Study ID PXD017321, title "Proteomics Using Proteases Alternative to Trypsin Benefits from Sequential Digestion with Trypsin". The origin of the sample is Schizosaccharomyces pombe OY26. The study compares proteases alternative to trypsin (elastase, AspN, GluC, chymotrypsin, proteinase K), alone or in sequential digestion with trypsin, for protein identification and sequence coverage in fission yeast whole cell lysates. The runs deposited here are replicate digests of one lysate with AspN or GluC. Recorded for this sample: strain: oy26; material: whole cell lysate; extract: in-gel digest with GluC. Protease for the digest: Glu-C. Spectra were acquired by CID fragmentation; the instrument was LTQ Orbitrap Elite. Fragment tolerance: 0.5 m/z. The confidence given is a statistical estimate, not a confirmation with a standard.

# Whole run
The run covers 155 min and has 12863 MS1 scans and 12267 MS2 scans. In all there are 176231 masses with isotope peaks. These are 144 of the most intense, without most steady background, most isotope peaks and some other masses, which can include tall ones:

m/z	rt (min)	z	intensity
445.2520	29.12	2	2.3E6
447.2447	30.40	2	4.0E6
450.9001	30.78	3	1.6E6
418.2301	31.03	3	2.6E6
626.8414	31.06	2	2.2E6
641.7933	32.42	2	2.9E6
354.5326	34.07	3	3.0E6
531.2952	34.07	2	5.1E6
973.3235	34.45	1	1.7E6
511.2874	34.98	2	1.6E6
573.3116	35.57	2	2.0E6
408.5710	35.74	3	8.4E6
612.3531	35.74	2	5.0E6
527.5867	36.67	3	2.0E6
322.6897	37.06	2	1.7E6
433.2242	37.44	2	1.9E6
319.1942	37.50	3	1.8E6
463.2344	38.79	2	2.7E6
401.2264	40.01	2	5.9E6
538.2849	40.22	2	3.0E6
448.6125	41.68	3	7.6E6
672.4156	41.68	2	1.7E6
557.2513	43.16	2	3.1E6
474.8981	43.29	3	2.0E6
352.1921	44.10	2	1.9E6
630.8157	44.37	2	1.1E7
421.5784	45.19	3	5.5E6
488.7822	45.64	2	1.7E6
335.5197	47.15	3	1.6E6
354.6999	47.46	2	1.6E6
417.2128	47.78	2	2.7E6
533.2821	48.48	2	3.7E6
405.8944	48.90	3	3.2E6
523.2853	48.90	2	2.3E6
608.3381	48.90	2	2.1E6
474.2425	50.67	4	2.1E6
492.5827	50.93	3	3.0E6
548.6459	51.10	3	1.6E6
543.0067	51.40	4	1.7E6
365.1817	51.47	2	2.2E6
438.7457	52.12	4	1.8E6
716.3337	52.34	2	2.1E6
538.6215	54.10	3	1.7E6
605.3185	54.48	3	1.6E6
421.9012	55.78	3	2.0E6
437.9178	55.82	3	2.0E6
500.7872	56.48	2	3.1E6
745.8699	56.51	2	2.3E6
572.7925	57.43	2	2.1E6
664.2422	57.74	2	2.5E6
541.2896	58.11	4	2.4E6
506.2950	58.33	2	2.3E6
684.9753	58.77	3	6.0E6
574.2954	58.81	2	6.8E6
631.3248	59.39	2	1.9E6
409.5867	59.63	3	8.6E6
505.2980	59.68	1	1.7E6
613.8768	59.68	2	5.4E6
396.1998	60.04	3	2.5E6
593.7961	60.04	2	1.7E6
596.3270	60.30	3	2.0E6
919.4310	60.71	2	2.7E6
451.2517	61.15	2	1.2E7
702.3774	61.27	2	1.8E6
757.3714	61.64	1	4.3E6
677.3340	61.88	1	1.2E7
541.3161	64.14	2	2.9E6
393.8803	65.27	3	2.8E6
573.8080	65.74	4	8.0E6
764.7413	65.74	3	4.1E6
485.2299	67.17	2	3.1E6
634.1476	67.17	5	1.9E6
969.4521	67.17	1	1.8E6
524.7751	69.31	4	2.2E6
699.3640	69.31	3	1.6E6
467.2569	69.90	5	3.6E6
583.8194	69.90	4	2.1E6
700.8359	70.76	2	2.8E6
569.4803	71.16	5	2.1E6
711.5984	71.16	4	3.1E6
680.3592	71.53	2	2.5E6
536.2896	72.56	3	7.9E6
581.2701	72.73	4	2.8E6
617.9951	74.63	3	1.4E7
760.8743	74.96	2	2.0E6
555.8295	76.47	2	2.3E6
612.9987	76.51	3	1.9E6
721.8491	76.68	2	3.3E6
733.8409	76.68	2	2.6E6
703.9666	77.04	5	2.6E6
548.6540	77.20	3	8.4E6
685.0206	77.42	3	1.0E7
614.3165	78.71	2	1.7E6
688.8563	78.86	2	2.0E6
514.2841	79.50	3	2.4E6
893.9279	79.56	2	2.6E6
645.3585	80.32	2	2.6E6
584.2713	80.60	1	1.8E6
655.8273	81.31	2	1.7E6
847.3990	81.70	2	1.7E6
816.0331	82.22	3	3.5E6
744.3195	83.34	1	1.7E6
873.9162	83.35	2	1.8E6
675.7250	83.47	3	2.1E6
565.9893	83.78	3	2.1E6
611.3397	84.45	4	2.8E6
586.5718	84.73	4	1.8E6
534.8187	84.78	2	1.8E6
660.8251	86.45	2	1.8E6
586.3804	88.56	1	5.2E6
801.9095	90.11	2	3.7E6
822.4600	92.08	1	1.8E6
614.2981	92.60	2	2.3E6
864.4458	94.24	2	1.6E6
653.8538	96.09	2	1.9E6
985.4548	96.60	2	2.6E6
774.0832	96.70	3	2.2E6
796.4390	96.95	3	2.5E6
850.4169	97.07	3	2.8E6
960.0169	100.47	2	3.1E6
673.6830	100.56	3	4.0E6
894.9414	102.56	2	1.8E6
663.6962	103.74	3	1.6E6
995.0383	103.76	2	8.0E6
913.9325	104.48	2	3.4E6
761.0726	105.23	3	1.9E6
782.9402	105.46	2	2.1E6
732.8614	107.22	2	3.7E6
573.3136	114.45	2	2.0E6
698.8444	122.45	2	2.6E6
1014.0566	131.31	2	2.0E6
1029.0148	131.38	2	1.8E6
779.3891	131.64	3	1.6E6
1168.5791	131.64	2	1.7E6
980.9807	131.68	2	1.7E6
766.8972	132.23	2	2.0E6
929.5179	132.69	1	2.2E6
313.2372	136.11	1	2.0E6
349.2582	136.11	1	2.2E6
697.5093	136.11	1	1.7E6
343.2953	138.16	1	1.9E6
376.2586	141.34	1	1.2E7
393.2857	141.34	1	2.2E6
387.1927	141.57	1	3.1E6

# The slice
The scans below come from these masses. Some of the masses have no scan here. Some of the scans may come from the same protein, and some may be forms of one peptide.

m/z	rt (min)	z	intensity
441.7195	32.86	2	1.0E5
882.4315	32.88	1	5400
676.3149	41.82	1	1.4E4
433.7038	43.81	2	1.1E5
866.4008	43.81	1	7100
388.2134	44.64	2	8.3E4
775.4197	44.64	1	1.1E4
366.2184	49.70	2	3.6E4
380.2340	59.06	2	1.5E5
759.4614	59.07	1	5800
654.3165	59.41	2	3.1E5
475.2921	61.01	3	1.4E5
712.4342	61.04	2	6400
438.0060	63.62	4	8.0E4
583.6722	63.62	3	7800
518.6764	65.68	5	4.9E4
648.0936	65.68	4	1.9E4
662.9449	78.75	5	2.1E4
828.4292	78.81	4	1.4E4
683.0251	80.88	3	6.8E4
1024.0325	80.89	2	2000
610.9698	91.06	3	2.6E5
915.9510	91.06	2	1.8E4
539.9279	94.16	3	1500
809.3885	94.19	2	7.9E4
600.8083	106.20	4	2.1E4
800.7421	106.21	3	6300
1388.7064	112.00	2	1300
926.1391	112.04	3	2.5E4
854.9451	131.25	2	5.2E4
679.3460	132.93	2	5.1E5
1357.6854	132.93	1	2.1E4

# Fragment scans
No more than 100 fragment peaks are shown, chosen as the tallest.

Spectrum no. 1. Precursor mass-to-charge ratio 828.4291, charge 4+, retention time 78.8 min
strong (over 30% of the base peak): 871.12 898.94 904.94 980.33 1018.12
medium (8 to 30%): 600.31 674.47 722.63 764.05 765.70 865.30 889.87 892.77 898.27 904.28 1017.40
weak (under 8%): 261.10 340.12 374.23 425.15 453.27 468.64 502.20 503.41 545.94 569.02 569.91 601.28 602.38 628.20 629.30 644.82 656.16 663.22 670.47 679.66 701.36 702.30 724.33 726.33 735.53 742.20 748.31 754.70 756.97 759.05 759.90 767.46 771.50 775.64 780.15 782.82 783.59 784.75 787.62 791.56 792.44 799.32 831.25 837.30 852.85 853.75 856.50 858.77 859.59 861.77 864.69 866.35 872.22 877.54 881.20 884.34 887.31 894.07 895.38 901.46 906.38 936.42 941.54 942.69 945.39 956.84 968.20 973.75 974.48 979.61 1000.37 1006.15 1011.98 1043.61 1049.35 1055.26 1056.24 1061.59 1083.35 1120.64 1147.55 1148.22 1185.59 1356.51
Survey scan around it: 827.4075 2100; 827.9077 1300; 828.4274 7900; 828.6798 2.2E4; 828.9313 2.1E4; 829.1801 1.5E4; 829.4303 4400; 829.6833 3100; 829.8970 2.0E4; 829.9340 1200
Marked peaks:
ion	m/z
y2	261.10
y5	600.31
y6	701.36
y9	1017.40
b20++	1083.35
b21+++	765.70
b24+++	871.12
b25+++	904.94
b17-H2O++	892.77
b7 or b20+++	722.63
y5 M+1	601.28
y6 M+1	702.30
Peptide matches:
1. RGPIKAVKYSPIHADAPSFEEQSTTPEILE: very high, 99%

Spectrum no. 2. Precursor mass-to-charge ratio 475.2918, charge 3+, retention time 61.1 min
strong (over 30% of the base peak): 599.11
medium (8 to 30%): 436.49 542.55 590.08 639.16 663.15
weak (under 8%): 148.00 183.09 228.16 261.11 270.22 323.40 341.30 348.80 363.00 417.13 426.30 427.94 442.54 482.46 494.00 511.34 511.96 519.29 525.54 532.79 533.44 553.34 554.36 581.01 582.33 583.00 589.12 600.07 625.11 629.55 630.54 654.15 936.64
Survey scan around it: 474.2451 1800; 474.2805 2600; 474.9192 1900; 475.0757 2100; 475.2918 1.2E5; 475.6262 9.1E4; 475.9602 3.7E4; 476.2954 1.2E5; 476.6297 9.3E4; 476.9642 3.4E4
Marked peaks:
ion	m/z
y2	261.11
y7++	436.49
y9++	542.55
y10++	599.11
y11++	663.15
y11+++	442.54
b2	228.16
b3	341.30
b5	553.34
b10++	582.33
b11++	639.16
y10-H2O++	590.08
b5 M+1	554.36
Peptide matches:
1. VKLPDNKRLVLE: very high, 99%

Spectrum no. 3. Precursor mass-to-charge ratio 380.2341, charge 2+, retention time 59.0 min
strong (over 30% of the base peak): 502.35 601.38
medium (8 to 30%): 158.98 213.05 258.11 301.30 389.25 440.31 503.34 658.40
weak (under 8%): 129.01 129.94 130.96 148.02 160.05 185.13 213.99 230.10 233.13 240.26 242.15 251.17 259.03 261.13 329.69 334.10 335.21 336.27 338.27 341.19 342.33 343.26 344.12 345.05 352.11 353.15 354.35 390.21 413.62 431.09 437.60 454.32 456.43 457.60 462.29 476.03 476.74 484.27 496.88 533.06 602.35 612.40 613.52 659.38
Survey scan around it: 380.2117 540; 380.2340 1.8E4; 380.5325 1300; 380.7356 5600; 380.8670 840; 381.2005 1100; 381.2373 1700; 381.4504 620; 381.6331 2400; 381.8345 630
Marked peaks:
ion	m/z
y1	148.02
y2	261.13
y3	389.25
y4	502.35
y5	601.38
y5++	301.30
y6	658.40
b2	158.98
b3	258.11
b6	612.40
b3-H2O	240.26
a3	230.10
a4	343.26
y3 M+1	390.21
y4 M+1	503.34
y5 M+1	602.35
b6 M+1	613.52
y6 M+1	659.38
Peptide matches:
1. TGVIKLE: very high, 99%

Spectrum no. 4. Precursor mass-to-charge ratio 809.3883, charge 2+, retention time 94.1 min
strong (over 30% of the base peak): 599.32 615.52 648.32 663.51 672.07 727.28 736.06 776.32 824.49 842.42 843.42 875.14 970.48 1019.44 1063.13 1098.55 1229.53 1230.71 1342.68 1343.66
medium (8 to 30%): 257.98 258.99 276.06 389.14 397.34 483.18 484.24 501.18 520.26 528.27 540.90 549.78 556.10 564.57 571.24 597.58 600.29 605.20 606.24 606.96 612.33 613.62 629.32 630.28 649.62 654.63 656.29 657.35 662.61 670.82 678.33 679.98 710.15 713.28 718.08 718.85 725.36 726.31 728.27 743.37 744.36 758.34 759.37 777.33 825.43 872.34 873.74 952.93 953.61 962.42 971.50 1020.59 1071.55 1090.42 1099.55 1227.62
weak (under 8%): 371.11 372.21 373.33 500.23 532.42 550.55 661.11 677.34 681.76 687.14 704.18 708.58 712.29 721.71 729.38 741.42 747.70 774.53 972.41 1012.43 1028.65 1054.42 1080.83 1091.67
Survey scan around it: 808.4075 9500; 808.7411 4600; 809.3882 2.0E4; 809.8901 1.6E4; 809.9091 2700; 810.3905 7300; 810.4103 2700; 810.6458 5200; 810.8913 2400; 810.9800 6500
Marked peaks:
ion	m/z
y2	276.06
y3	389.14
y4	520.26
y5	648.32
y6	776.32
y8	962.42
y9	1019.44
y10	1090.42
b4	528.27
b5	599.32
b6	656.29
b7	743.37
b8	842.42
b9	970.48
b10	1098.55
b11	1229.53
b11++	615.52
b12	1342.68
b12++	672.07
b13++	736.06
y3-H2O	371.11
y5-H2O	630.28
y6-H2O	758.34
y6-NH3	759.37
b7-H2O	725.36
a4	500.23
a5	571.24
b5 M+1	600.29
b6 M+1	657.35
y6 M+1	777.33
b8 M+1	843.42
b9 M+1	971.50
y9 M+1	1020.59
b10 M+1	1099.55
b11 M+1	1230.71
b12 M+1	1343.66
Peptide matches:
1. HYNLAGSVQQMLQE: very high, 99%

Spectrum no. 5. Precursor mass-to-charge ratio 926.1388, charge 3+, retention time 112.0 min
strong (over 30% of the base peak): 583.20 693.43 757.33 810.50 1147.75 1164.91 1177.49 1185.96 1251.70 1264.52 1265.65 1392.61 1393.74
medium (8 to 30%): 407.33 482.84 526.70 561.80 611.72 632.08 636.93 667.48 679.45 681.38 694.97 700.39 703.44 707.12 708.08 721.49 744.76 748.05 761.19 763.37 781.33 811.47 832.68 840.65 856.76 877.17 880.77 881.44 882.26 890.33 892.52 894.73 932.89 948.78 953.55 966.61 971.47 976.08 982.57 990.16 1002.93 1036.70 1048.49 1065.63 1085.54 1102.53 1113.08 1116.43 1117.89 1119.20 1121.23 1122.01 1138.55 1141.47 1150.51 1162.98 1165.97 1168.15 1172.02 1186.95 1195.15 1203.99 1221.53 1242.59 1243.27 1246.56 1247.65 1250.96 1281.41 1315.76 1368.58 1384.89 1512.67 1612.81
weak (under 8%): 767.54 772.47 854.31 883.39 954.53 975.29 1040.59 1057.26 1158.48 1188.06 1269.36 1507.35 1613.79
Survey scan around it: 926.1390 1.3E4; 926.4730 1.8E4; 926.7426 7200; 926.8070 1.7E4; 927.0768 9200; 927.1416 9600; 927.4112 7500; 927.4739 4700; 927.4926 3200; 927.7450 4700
Marked peaks:
ion	m/z
y7	781.33
y8	882.26
y12	1264.52
y13	1392.61
y15	1612.81
b8	810.50
b11	1065.63
b12++	583.20
b15++	757.33
b24++	1185.96
y12-H2O	1246.56
b7-H2O	679.45
b15-H2O++	748.05
a10	966.61
y11-NH3 or b23++	1150.51
b8 M+1	811.47
y8 M+1	883.39
y12-H2O M+1	1247.65
y15 M+1	1613.79
Peptide matches:
1. VSALLGRIPSAVGYQPTLATDMGAMQE: very high, 99%

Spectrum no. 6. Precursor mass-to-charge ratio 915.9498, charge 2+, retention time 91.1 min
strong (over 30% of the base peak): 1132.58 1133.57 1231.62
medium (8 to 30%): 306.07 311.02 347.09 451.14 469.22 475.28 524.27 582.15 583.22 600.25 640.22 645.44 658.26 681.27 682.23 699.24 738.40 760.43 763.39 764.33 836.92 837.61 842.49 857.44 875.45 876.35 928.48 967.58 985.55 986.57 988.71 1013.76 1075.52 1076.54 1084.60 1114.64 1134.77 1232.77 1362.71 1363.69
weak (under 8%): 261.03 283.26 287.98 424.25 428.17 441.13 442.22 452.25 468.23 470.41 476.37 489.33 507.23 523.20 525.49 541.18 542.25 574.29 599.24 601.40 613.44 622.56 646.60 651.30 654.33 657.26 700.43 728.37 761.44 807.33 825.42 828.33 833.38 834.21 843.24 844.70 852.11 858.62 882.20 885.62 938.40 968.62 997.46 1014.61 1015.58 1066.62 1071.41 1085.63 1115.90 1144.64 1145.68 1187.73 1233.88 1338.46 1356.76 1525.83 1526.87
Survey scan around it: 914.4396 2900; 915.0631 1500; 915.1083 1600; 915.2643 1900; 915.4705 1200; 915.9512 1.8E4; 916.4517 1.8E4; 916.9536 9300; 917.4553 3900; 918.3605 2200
Marked peaks:
ion	m/z
y3	347.09
y4	475.28
y5	574.29
y6	645.44
y7	760.43
y8	875.45
y10	1075.52
y11	1132.58
y12	1231.62
y13	1362.71
y14	1525.83
y14++	763.39
y15++	836.92
b3	306.07
b4	469.22
b5	600.25
b6	699.24
b10	1071.41
b13	1356.76
b16++	842.49
y8-H2O	857.44
y11-H2O	1114.64
b4-H2O	451.14
b5-H2O	582.15
b6-H2O	681.27
b7-H2O	738.40
b8-H2O	825.42
b9-H2O	938.40
a4	441.13
a7	728.37
a9	928.48
b4-H2O M+1	452.25
b4 M+1	470.41
y4 M+1	476.37
y6 M+1	646.60
b6 M+1	700.43
y7 M+1	761.44
y8-H2O M+1	858.62
y10 M+1	1076.54
y11 M+1	1133.57
y12 M+1	1232.77
y13 M+1	1363.69
y14 M+1	1526.87
Peptide matches:
1. SAFYMVGSIDDAVKKAE: very high, 99%

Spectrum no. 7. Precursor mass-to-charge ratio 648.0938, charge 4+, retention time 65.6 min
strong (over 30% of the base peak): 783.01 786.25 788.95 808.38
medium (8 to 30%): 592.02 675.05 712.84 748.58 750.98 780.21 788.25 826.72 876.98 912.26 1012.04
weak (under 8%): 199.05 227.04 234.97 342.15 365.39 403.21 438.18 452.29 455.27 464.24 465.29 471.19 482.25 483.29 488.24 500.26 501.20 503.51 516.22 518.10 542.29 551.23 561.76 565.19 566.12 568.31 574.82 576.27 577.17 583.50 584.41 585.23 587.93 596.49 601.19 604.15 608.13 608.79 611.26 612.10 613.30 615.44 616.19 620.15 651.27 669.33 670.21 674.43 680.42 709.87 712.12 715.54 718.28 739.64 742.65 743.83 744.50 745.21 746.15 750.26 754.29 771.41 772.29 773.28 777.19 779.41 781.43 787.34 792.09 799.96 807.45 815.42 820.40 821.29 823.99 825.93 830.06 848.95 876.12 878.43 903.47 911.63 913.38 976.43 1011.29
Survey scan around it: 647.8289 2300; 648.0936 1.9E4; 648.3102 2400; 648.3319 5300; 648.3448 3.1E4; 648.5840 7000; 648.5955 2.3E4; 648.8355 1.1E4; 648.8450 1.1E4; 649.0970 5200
Marked peaks:
ion	m/z
y13++	750.98
y15++	808.38
y17++	912.26
y19+++	675.05
y20+++	712.84
b2	227.04
b4	455.27
b5	568.31
Peptide matches:
1. LINNIAKAHGGYSVFTGVGERTRE: very high, 99%

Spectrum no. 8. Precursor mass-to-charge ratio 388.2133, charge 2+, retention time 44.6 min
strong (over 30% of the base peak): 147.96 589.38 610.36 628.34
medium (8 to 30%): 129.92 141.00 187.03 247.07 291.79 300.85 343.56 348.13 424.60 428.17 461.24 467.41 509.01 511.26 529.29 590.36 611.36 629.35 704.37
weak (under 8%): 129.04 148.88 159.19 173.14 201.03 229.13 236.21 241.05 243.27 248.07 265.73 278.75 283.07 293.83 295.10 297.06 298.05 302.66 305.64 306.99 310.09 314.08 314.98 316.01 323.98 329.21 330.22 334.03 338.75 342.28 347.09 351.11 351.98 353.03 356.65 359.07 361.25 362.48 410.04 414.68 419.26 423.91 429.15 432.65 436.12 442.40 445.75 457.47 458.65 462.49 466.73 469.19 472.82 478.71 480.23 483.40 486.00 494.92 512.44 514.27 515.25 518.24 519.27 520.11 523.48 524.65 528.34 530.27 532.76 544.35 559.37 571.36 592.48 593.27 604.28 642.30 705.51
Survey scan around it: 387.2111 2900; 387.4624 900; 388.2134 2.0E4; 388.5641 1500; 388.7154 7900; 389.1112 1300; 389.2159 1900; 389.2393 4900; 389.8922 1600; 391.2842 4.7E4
Marked peaks:
ion	m/z
y1	147.96
y2	247.07
y3	348.13
y4	461.24
y5	589.38
y6	704.37
b2	187.03
b4	428.17
b5	529.29
b6	628.34
y1-H2O	129.92
y2-H2O	229.13
y5-H2O	571.36
b5-H2O	511.26
b6-H2O	610.36
b4 M+1	429.15
b5-H2O M+1	512.44
b5 M+1	530.27
y5 M+1	590.36
b6-H2O M+1	611.36
b6 M+1	629.35
y6 M+1	705.51
Peptide matches:
1. ADKLTVE: very high, 99%

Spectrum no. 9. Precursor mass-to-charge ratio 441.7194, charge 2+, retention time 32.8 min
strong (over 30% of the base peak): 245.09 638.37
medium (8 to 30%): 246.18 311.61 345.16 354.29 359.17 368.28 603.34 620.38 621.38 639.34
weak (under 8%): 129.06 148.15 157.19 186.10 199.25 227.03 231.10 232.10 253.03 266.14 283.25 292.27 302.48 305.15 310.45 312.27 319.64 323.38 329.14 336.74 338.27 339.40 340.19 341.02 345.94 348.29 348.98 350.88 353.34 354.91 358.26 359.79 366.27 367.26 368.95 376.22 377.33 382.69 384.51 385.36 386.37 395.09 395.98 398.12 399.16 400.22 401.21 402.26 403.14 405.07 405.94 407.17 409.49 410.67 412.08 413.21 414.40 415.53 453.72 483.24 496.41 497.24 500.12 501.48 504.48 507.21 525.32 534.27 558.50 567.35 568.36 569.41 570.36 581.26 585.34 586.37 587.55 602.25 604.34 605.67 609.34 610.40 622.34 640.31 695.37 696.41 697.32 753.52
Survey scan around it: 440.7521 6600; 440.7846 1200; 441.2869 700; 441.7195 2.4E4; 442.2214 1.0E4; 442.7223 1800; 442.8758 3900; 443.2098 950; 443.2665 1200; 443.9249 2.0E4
Marked peaks:
ion	m/z
y2	245.09
y3	358.26
y6	697.32
b5	525.32
b6	638.37
b7++	368.28
b3-H2O	305.15
b6-H2O	620.38
b6 M+1	639.34
Peptide matches:
1. GKHDSLPE: very high, 99%

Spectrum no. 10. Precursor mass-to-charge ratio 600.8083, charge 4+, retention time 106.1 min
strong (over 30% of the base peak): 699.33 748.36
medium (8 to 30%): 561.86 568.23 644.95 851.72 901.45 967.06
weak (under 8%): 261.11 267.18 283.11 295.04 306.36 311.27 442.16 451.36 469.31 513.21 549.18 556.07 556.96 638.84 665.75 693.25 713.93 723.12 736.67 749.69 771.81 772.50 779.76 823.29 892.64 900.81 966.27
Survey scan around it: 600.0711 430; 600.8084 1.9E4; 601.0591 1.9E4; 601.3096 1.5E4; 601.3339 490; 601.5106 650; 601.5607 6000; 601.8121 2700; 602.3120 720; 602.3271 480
Marked peaks:
ion	m/z
y12++	665.75
y13++	723.12
y14++	779.76
y15++	823.29
y15+++	549.18
y16++	851.72
y16+++	568.23
y17++	901.45
y18+++	644.95
y20+++	748.36
b6	699.33
y4-H2O	442.16
Peptide matches:
1. SAFYMVGSIDDAVKKAEKIAQE: very high, 99%

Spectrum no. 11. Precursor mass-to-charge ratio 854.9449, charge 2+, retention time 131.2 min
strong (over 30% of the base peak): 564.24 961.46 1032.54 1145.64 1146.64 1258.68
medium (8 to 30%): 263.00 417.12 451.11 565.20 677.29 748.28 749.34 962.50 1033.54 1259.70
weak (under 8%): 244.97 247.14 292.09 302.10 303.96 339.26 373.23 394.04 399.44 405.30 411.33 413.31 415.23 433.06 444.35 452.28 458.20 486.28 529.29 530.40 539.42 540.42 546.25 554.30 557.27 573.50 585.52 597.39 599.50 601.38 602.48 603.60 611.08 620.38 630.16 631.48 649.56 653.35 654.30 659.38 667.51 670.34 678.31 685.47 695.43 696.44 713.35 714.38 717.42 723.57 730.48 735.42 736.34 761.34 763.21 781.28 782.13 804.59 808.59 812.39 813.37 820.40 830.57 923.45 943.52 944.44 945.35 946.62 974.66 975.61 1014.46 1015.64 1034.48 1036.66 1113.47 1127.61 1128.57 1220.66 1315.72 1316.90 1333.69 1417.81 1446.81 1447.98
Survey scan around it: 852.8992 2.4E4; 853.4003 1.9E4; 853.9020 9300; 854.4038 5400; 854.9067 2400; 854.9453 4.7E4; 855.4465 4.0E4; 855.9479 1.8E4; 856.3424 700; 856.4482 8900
Marked peaks:
ion	m/z
y2	263.00
y3	394.04
y4	451.11
y5	564.24
y6	677.29
y7	748.28
y13	1417.81
b5	620.38
b6	735.42
b8	961.46
b9	1032.54
b10	1145.64
b11	1258.68
b12	1315.72
b13	1446.81
y2-H2O	244.97
y4-H2O	433.06
y5-H2O	546.25
b6-H2O	717.42
b8-H2O	943.52
b10-NH3	1128.57
y4 M+1	452.28
y5 M+1	565.20
y6 M+1	678.31
b6 M+1	736.34
y7 M+1	749.34
b8 M+1	962.50
b9 M+1	1033.54
b10 M+1	1146.64
b11 M+1	1259.70
b12 M+1	1316.90
b13 M+1	1447.98
Peptide matches:
1. YKSLQDIIAILGMDE: very high, 99%

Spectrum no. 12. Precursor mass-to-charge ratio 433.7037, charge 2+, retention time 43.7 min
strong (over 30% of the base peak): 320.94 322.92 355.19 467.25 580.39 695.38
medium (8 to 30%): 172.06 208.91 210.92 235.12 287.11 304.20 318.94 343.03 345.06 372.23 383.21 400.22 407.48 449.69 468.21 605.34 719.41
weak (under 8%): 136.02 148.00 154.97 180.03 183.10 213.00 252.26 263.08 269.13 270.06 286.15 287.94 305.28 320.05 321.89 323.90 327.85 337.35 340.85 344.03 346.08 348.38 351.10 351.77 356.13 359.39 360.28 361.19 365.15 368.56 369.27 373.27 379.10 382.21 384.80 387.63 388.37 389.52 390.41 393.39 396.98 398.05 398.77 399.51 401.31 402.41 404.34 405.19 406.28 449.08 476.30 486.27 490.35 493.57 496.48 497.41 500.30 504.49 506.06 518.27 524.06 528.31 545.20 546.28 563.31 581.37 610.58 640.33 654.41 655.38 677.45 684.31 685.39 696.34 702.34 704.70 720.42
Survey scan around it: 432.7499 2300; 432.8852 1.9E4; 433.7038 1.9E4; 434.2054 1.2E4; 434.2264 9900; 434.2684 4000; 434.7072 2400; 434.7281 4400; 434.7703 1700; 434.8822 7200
Marked peaks:
ion	m/z
y1	148.00
y2	304.20
y3	467.25
y4	580.39
y5	695.38
b2	172.06
b3	287.11
b4	400.22
b6	719.41
y2-H2O	286.15
b3-H2O	269.13
b4-H2O	382.21
b4-NH3	383.21
b5-NH3	546.28
b6-NH3	702.34
a4	372.23
Imm-Y	136.02
b4 M+1	401.31
y3 M+1	468.21
y4 M+1	581.37
y5 M+1	696.34
b6 M+1	720.42
Peptide matches:
1. GNDLYRE: very high, 99%

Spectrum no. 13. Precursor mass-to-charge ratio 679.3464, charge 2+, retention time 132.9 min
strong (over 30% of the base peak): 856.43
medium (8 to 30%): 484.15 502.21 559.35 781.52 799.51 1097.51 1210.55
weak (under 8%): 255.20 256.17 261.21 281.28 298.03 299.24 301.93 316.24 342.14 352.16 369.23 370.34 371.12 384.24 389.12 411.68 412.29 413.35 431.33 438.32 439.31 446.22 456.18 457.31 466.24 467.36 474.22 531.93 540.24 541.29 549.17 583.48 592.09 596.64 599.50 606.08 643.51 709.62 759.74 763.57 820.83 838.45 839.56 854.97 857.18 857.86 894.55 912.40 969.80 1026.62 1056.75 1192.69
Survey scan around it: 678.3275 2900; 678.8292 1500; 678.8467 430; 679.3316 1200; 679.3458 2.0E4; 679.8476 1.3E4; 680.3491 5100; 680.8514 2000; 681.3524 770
Marked peaks:
ion	m/z
y2	261.21
y4	446.22
y5	559.35
y8	856.43
b4	389.12
b5	502.21
b6	599.50
b8	799.51
b9	912.40
b10	1026.62
b11	1097.51
b12	1210.55
y8-NH3	839.56
b4-H2O	371.12
b5-H2O	484.15
b8-H2O	781.52
a5	474.22
Peptide matches:
1. DADSLPSILNALE: very high, 99%

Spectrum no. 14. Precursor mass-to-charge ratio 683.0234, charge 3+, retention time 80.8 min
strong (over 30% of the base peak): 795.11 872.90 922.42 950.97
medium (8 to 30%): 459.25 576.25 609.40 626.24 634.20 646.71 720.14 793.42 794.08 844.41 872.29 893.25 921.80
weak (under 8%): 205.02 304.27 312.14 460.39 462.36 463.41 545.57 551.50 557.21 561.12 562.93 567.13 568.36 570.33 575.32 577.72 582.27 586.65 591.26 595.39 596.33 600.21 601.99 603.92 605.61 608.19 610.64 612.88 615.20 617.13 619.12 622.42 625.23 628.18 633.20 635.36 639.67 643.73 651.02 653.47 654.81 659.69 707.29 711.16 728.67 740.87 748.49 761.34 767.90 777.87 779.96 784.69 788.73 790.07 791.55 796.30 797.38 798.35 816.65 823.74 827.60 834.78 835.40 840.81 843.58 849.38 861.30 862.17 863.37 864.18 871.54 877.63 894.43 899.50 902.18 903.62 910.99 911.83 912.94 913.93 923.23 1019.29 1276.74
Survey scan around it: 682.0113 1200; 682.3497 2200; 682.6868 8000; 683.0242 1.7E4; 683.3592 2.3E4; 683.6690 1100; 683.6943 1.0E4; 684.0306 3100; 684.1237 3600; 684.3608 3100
Marked peaks:
ion	m/z
y2	205.02
y5	462.36
y6	609.40
y8	795.11
y12++	605.61
y18++	910.99
b11++	545.57
b14++	720.14
b15++	793.42
b16++	844.41
b17++	872.90
b18++	922.42
b19++	950.97
b19+++	634.20
b17-H2O+++	576.25
y5 M+1	463.41
y8 M+1	796.30
Peptide matches:
1. LINNIAKAHGGYSVFTGVGE: very high, 98%

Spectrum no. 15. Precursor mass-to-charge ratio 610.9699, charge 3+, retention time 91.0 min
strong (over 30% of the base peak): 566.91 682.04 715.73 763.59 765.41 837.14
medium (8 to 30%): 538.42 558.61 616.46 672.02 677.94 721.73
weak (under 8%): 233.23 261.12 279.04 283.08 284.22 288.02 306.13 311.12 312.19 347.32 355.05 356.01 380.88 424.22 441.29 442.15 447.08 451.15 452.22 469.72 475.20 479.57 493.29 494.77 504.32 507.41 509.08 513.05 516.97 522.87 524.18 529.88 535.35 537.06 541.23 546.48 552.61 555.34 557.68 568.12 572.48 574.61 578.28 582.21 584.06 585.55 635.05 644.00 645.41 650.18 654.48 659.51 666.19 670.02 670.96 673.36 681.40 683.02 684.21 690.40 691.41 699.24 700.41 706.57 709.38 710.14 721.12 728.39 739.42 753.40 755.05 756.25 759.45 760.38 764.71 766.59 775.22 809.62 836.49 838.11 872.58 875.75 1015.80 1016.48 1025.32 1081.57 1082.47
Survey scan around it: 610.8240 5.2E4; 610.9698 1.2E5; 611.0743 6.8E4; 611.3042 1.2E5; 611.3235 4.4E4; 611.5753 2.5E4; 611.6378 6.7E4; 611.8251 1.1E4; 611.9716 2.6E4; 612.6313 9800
Same neutral mass as scan 6, in a different charge state and at about the same time. The peaks in common include that scan's b3, b6, y4, y14++ and y15++.
Marked peaks:
ion	m/z
y4	475.20
y9++	494.77
y11++	566.91
y12++	616.46
y13++	682.04
y14++	763.59
y15++	837.14
y16++	872.58
b3	306.13
b6	699.24
b4-H2O	451.15
y10++ or b15+++	538.42
y15+++ or y11-NH3++	558.61
b4-H2O M+1	452.22
b6 M+1	700.41
Peptide matches:
1. SAFYMVGSIDDAVKKAE: very high, 99%

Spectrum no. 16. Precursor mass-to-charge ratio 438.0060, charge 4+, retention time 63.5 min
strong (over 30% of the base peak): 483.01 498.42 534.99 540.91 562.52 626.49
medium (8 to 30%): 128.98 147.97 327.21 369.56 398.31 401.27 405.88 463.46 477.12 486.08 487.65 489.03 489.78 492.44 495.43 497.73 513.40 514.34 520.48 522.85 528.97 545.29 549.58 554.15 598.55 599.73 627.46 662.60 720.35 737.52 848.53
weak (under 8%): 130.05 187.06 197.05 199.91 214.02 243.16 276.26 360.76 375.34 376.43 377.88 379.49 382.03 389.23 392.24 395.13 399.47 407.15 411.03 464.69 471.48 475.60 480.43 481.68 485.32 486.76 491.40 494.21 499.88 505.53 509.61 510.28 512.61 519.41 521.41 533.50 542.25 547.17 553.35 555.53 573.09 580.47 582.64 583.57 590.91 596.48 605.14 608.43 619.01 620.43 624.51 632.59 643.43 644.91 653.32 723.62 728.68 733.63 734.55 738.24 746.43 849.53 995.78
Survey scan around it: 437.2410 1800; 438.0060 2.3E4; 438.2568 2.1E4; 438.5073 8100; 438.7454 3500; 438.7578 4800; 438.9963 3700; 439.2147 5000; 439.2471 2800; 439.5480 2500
Marked peaks:
ion	m/z
y1	147.97
y2	276.26
y4	510.28
y8++	498.42
y9++	562.52
y11++	662.60
b3	327.21
b5	513.40
b6	626.49
b9++	486.08
b13++	737.52
b14+++	534.99
b5-H2O	495.43
b9-H2O++	477.12
a4	398.31
a6	598.55
y4-H2O or b13+++	492.44
b5 M+1	514.34
b6 M+1	627.46
Peptide matches:
1. GRLVSLKDTIRSFKE: very high, 99%

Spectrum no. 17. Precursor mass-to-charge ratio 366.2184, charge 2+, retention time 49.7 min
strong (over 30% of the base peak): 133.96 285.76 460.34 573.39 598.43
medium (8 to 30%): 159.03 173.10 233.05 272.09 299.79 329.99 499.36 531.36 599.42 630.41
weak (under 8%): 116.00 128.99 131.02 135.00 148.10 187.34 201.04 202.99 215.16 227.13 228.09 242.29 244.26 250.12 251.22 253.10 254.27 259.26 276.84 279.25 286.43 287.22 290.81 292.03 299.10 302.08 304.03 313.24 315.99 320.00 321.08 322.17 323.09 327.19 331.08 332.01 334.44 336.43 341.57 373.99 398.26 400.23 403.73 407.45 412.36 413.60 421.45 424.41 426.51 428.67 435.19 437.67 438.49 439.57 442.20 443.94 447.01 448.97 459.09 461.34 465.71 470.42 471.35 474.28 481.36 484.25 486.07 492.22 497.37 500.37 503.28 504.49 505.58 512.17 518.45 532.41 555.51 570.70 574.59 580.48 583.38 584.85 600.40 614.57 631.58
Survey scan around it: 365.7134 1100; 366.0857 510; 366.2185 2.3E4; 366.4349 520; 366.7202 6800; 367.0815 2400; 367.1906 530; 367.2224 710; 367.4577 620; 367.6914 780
Marked peaks:
ion	m/z
y1	133.96
y2	233.05
y3	332.01
y4	460.34
y5	573.39
b2	159.03
b3	272.09
b4	400.23
b5	499.36
b6	598.43
b6++	299.79
y1-H2O	116.00
y4-H2O	442.20
b5-H2O	481.36
a2	131.02
y4 M+1	461.34
b5 M+1	500.37
y5 M+1	574.59
b6 M+1	599.42
Peptide matches:
1. GTIKVVD: moderate, 65%
2. TGIKVVD: very low, 15%
Different peptides fit this precursor.

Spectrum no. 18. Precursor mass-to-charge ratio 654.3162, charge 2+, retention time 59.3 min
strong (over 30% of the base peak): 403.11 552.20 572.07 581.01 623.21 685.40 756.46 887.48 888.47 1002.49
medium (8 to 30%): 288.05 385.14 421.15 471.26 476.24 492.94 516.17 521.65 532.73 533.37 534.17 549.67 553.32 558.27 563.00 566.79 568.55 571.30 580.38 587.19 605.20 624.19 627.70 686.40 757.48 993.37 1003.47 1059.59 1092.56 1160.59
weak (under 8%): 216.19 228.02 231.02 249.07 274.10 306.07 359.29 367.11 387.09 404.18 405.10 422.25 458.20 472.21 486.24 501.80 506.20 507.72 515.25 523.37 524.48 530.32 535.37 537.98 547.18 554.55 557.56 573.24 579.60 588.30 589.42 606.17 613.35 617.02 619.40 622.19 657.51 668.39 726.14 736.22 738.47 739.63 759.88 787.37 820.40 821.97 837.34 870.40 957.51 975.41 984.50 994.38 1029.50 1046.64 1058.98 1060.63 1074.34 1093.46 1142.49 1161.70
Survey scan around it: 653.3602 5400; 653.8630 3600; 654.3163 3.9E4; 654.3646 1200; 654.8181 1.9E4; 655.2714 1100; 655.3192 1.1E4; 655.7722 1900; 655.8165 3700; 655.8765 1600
Marked peaks:
ion	m/z
y2	249.07
y3	306.07
y4	421.15
y5	552.20
y6	623.21
y7	736.22
y8	837.34
y9	993.37
y10	1092.56
b2	216.19
b4	471.26
b6	685.40
b7	756.46
b8	887.48
b9	1002.49
b10	1059.59
b11	1160.59
b11++	581.01
y3-H2O	288.05
y4-H2O	403.11
y5-H2O	534.17
y6-H2O	605.20
y9-H2O	975.41
b6-NH3	668.39
b7-H2O	738.47
b8-NH3	870.40
b9-H2O	984.50
b11-H2O	1142.49
y4-H2O M+1	404.18
y4 M+1	422.25
b4 M+1	472.21
y5 M+1	553.32
y6-H2O M+1	606.17
y6 M+1	624.19
b6 M+1	686.40
b7 M+1	757.48
b8 M+1	888.47
y9 M+1	994.38
b9 M+1	1003.47
b10 M+1	1060.63
y10 M+1	1093.46
b11 M+1	1161.70
Peptide matches:
1. NTVRTIAMDGTE: very high, 99%

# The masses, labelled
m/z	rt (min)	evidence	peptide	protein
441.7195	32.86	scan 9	GKHDSLPE	atp2
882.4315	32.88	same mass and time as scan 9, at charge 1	GKHDSLPE	atp2
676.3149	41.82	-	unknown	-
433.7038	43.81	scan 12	GNDLYRE	atp2
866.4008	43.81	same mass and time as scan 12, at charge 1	GNDLYRE	atp2
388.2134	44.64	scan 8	ADKLTVE	atp2
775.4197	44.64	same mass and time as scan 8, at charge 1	ADKLTVE	atp2
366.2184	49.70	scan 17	GTIKVVD (uncertain)	-
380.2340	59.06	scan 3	TGVIKLE	atp2
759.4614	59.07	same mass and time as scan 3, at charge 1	TGVIKLE	atp2
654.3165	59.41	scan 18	NTVRTIAMDGTE	atp2
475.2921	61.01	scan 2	VKLPDNKRLVLE	atp2
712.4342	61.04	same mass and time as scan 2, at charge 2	VKLPDNKRLVLE	atp2
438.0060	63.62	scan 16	GRLVSLKDTIRSFKE	atp2
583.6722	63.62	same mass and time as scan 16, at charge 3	GRLVSLKDTIRSFKE	atp2
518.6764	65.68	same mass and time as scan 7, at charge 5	LINNIAKAHGGYSVFTGVGERTRE	atp2
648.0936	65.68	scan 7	LINNIAKAHGGYSVFTGVGERTRE	atp2
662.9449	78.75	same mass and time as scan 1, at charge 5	RGPIKAVKYSPIHADAPSFEEQSTTPEILE	atp2
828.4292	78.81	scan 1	RGPIKAVKYSPIHADAPSFEEQSTTPEILE	atp2
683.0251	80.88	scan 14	LINNIAKAHGGYSVFTGVGE	atp2
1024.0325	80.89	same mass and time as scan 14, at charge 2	LINNIAKAHGGYSVFTGVGE	atp2
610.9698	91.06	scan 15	SAFYMVGSIDDAVKKAE	atp2
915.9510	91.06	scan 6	SAFYMVGSIDDAVKKAE	atp2
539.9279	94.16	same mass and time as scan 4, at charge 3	HYNLAGSVQQMLQE	atp2
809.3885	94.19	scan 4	HYNLAGSVQQMLQE	atp2
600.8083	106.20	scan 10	SAFYMVGSIDDAVKKAEKIAQE	atp2
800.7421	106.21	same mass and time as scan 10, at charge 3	SAFYMVGSIDDAVKKAEKIAQE	atp2
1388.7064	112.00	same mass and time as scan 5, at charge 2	VSALLGRIPSAVGYQPTLATDMGAMQE	atp2
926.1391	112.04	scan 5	VSALLGRIPSAVGYQPTLATDMGAMQE	atp2
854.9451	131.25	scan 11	YKSLQDIIAILGMDE	atp2
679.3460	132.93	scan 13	DADSLPSILNALE	atp2
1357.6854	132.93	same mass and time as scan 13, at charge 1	DADSLPSILNALE	atp2

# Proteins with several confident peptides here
- Scans 1, 2, 3, 4, 5, 6, 7, 8, 9, 10, 11, 12, 13, 14, 15, 16 and 18: 16 peptides of ATP synthase subunit beta, mitochondrial (atp2, P22068). These scans cover residues 71-95, 103-114, 152-181, 216-246, 250-256, 314-340, 413-441, 445-451, 475-489 and 493-522 of its 525 residues.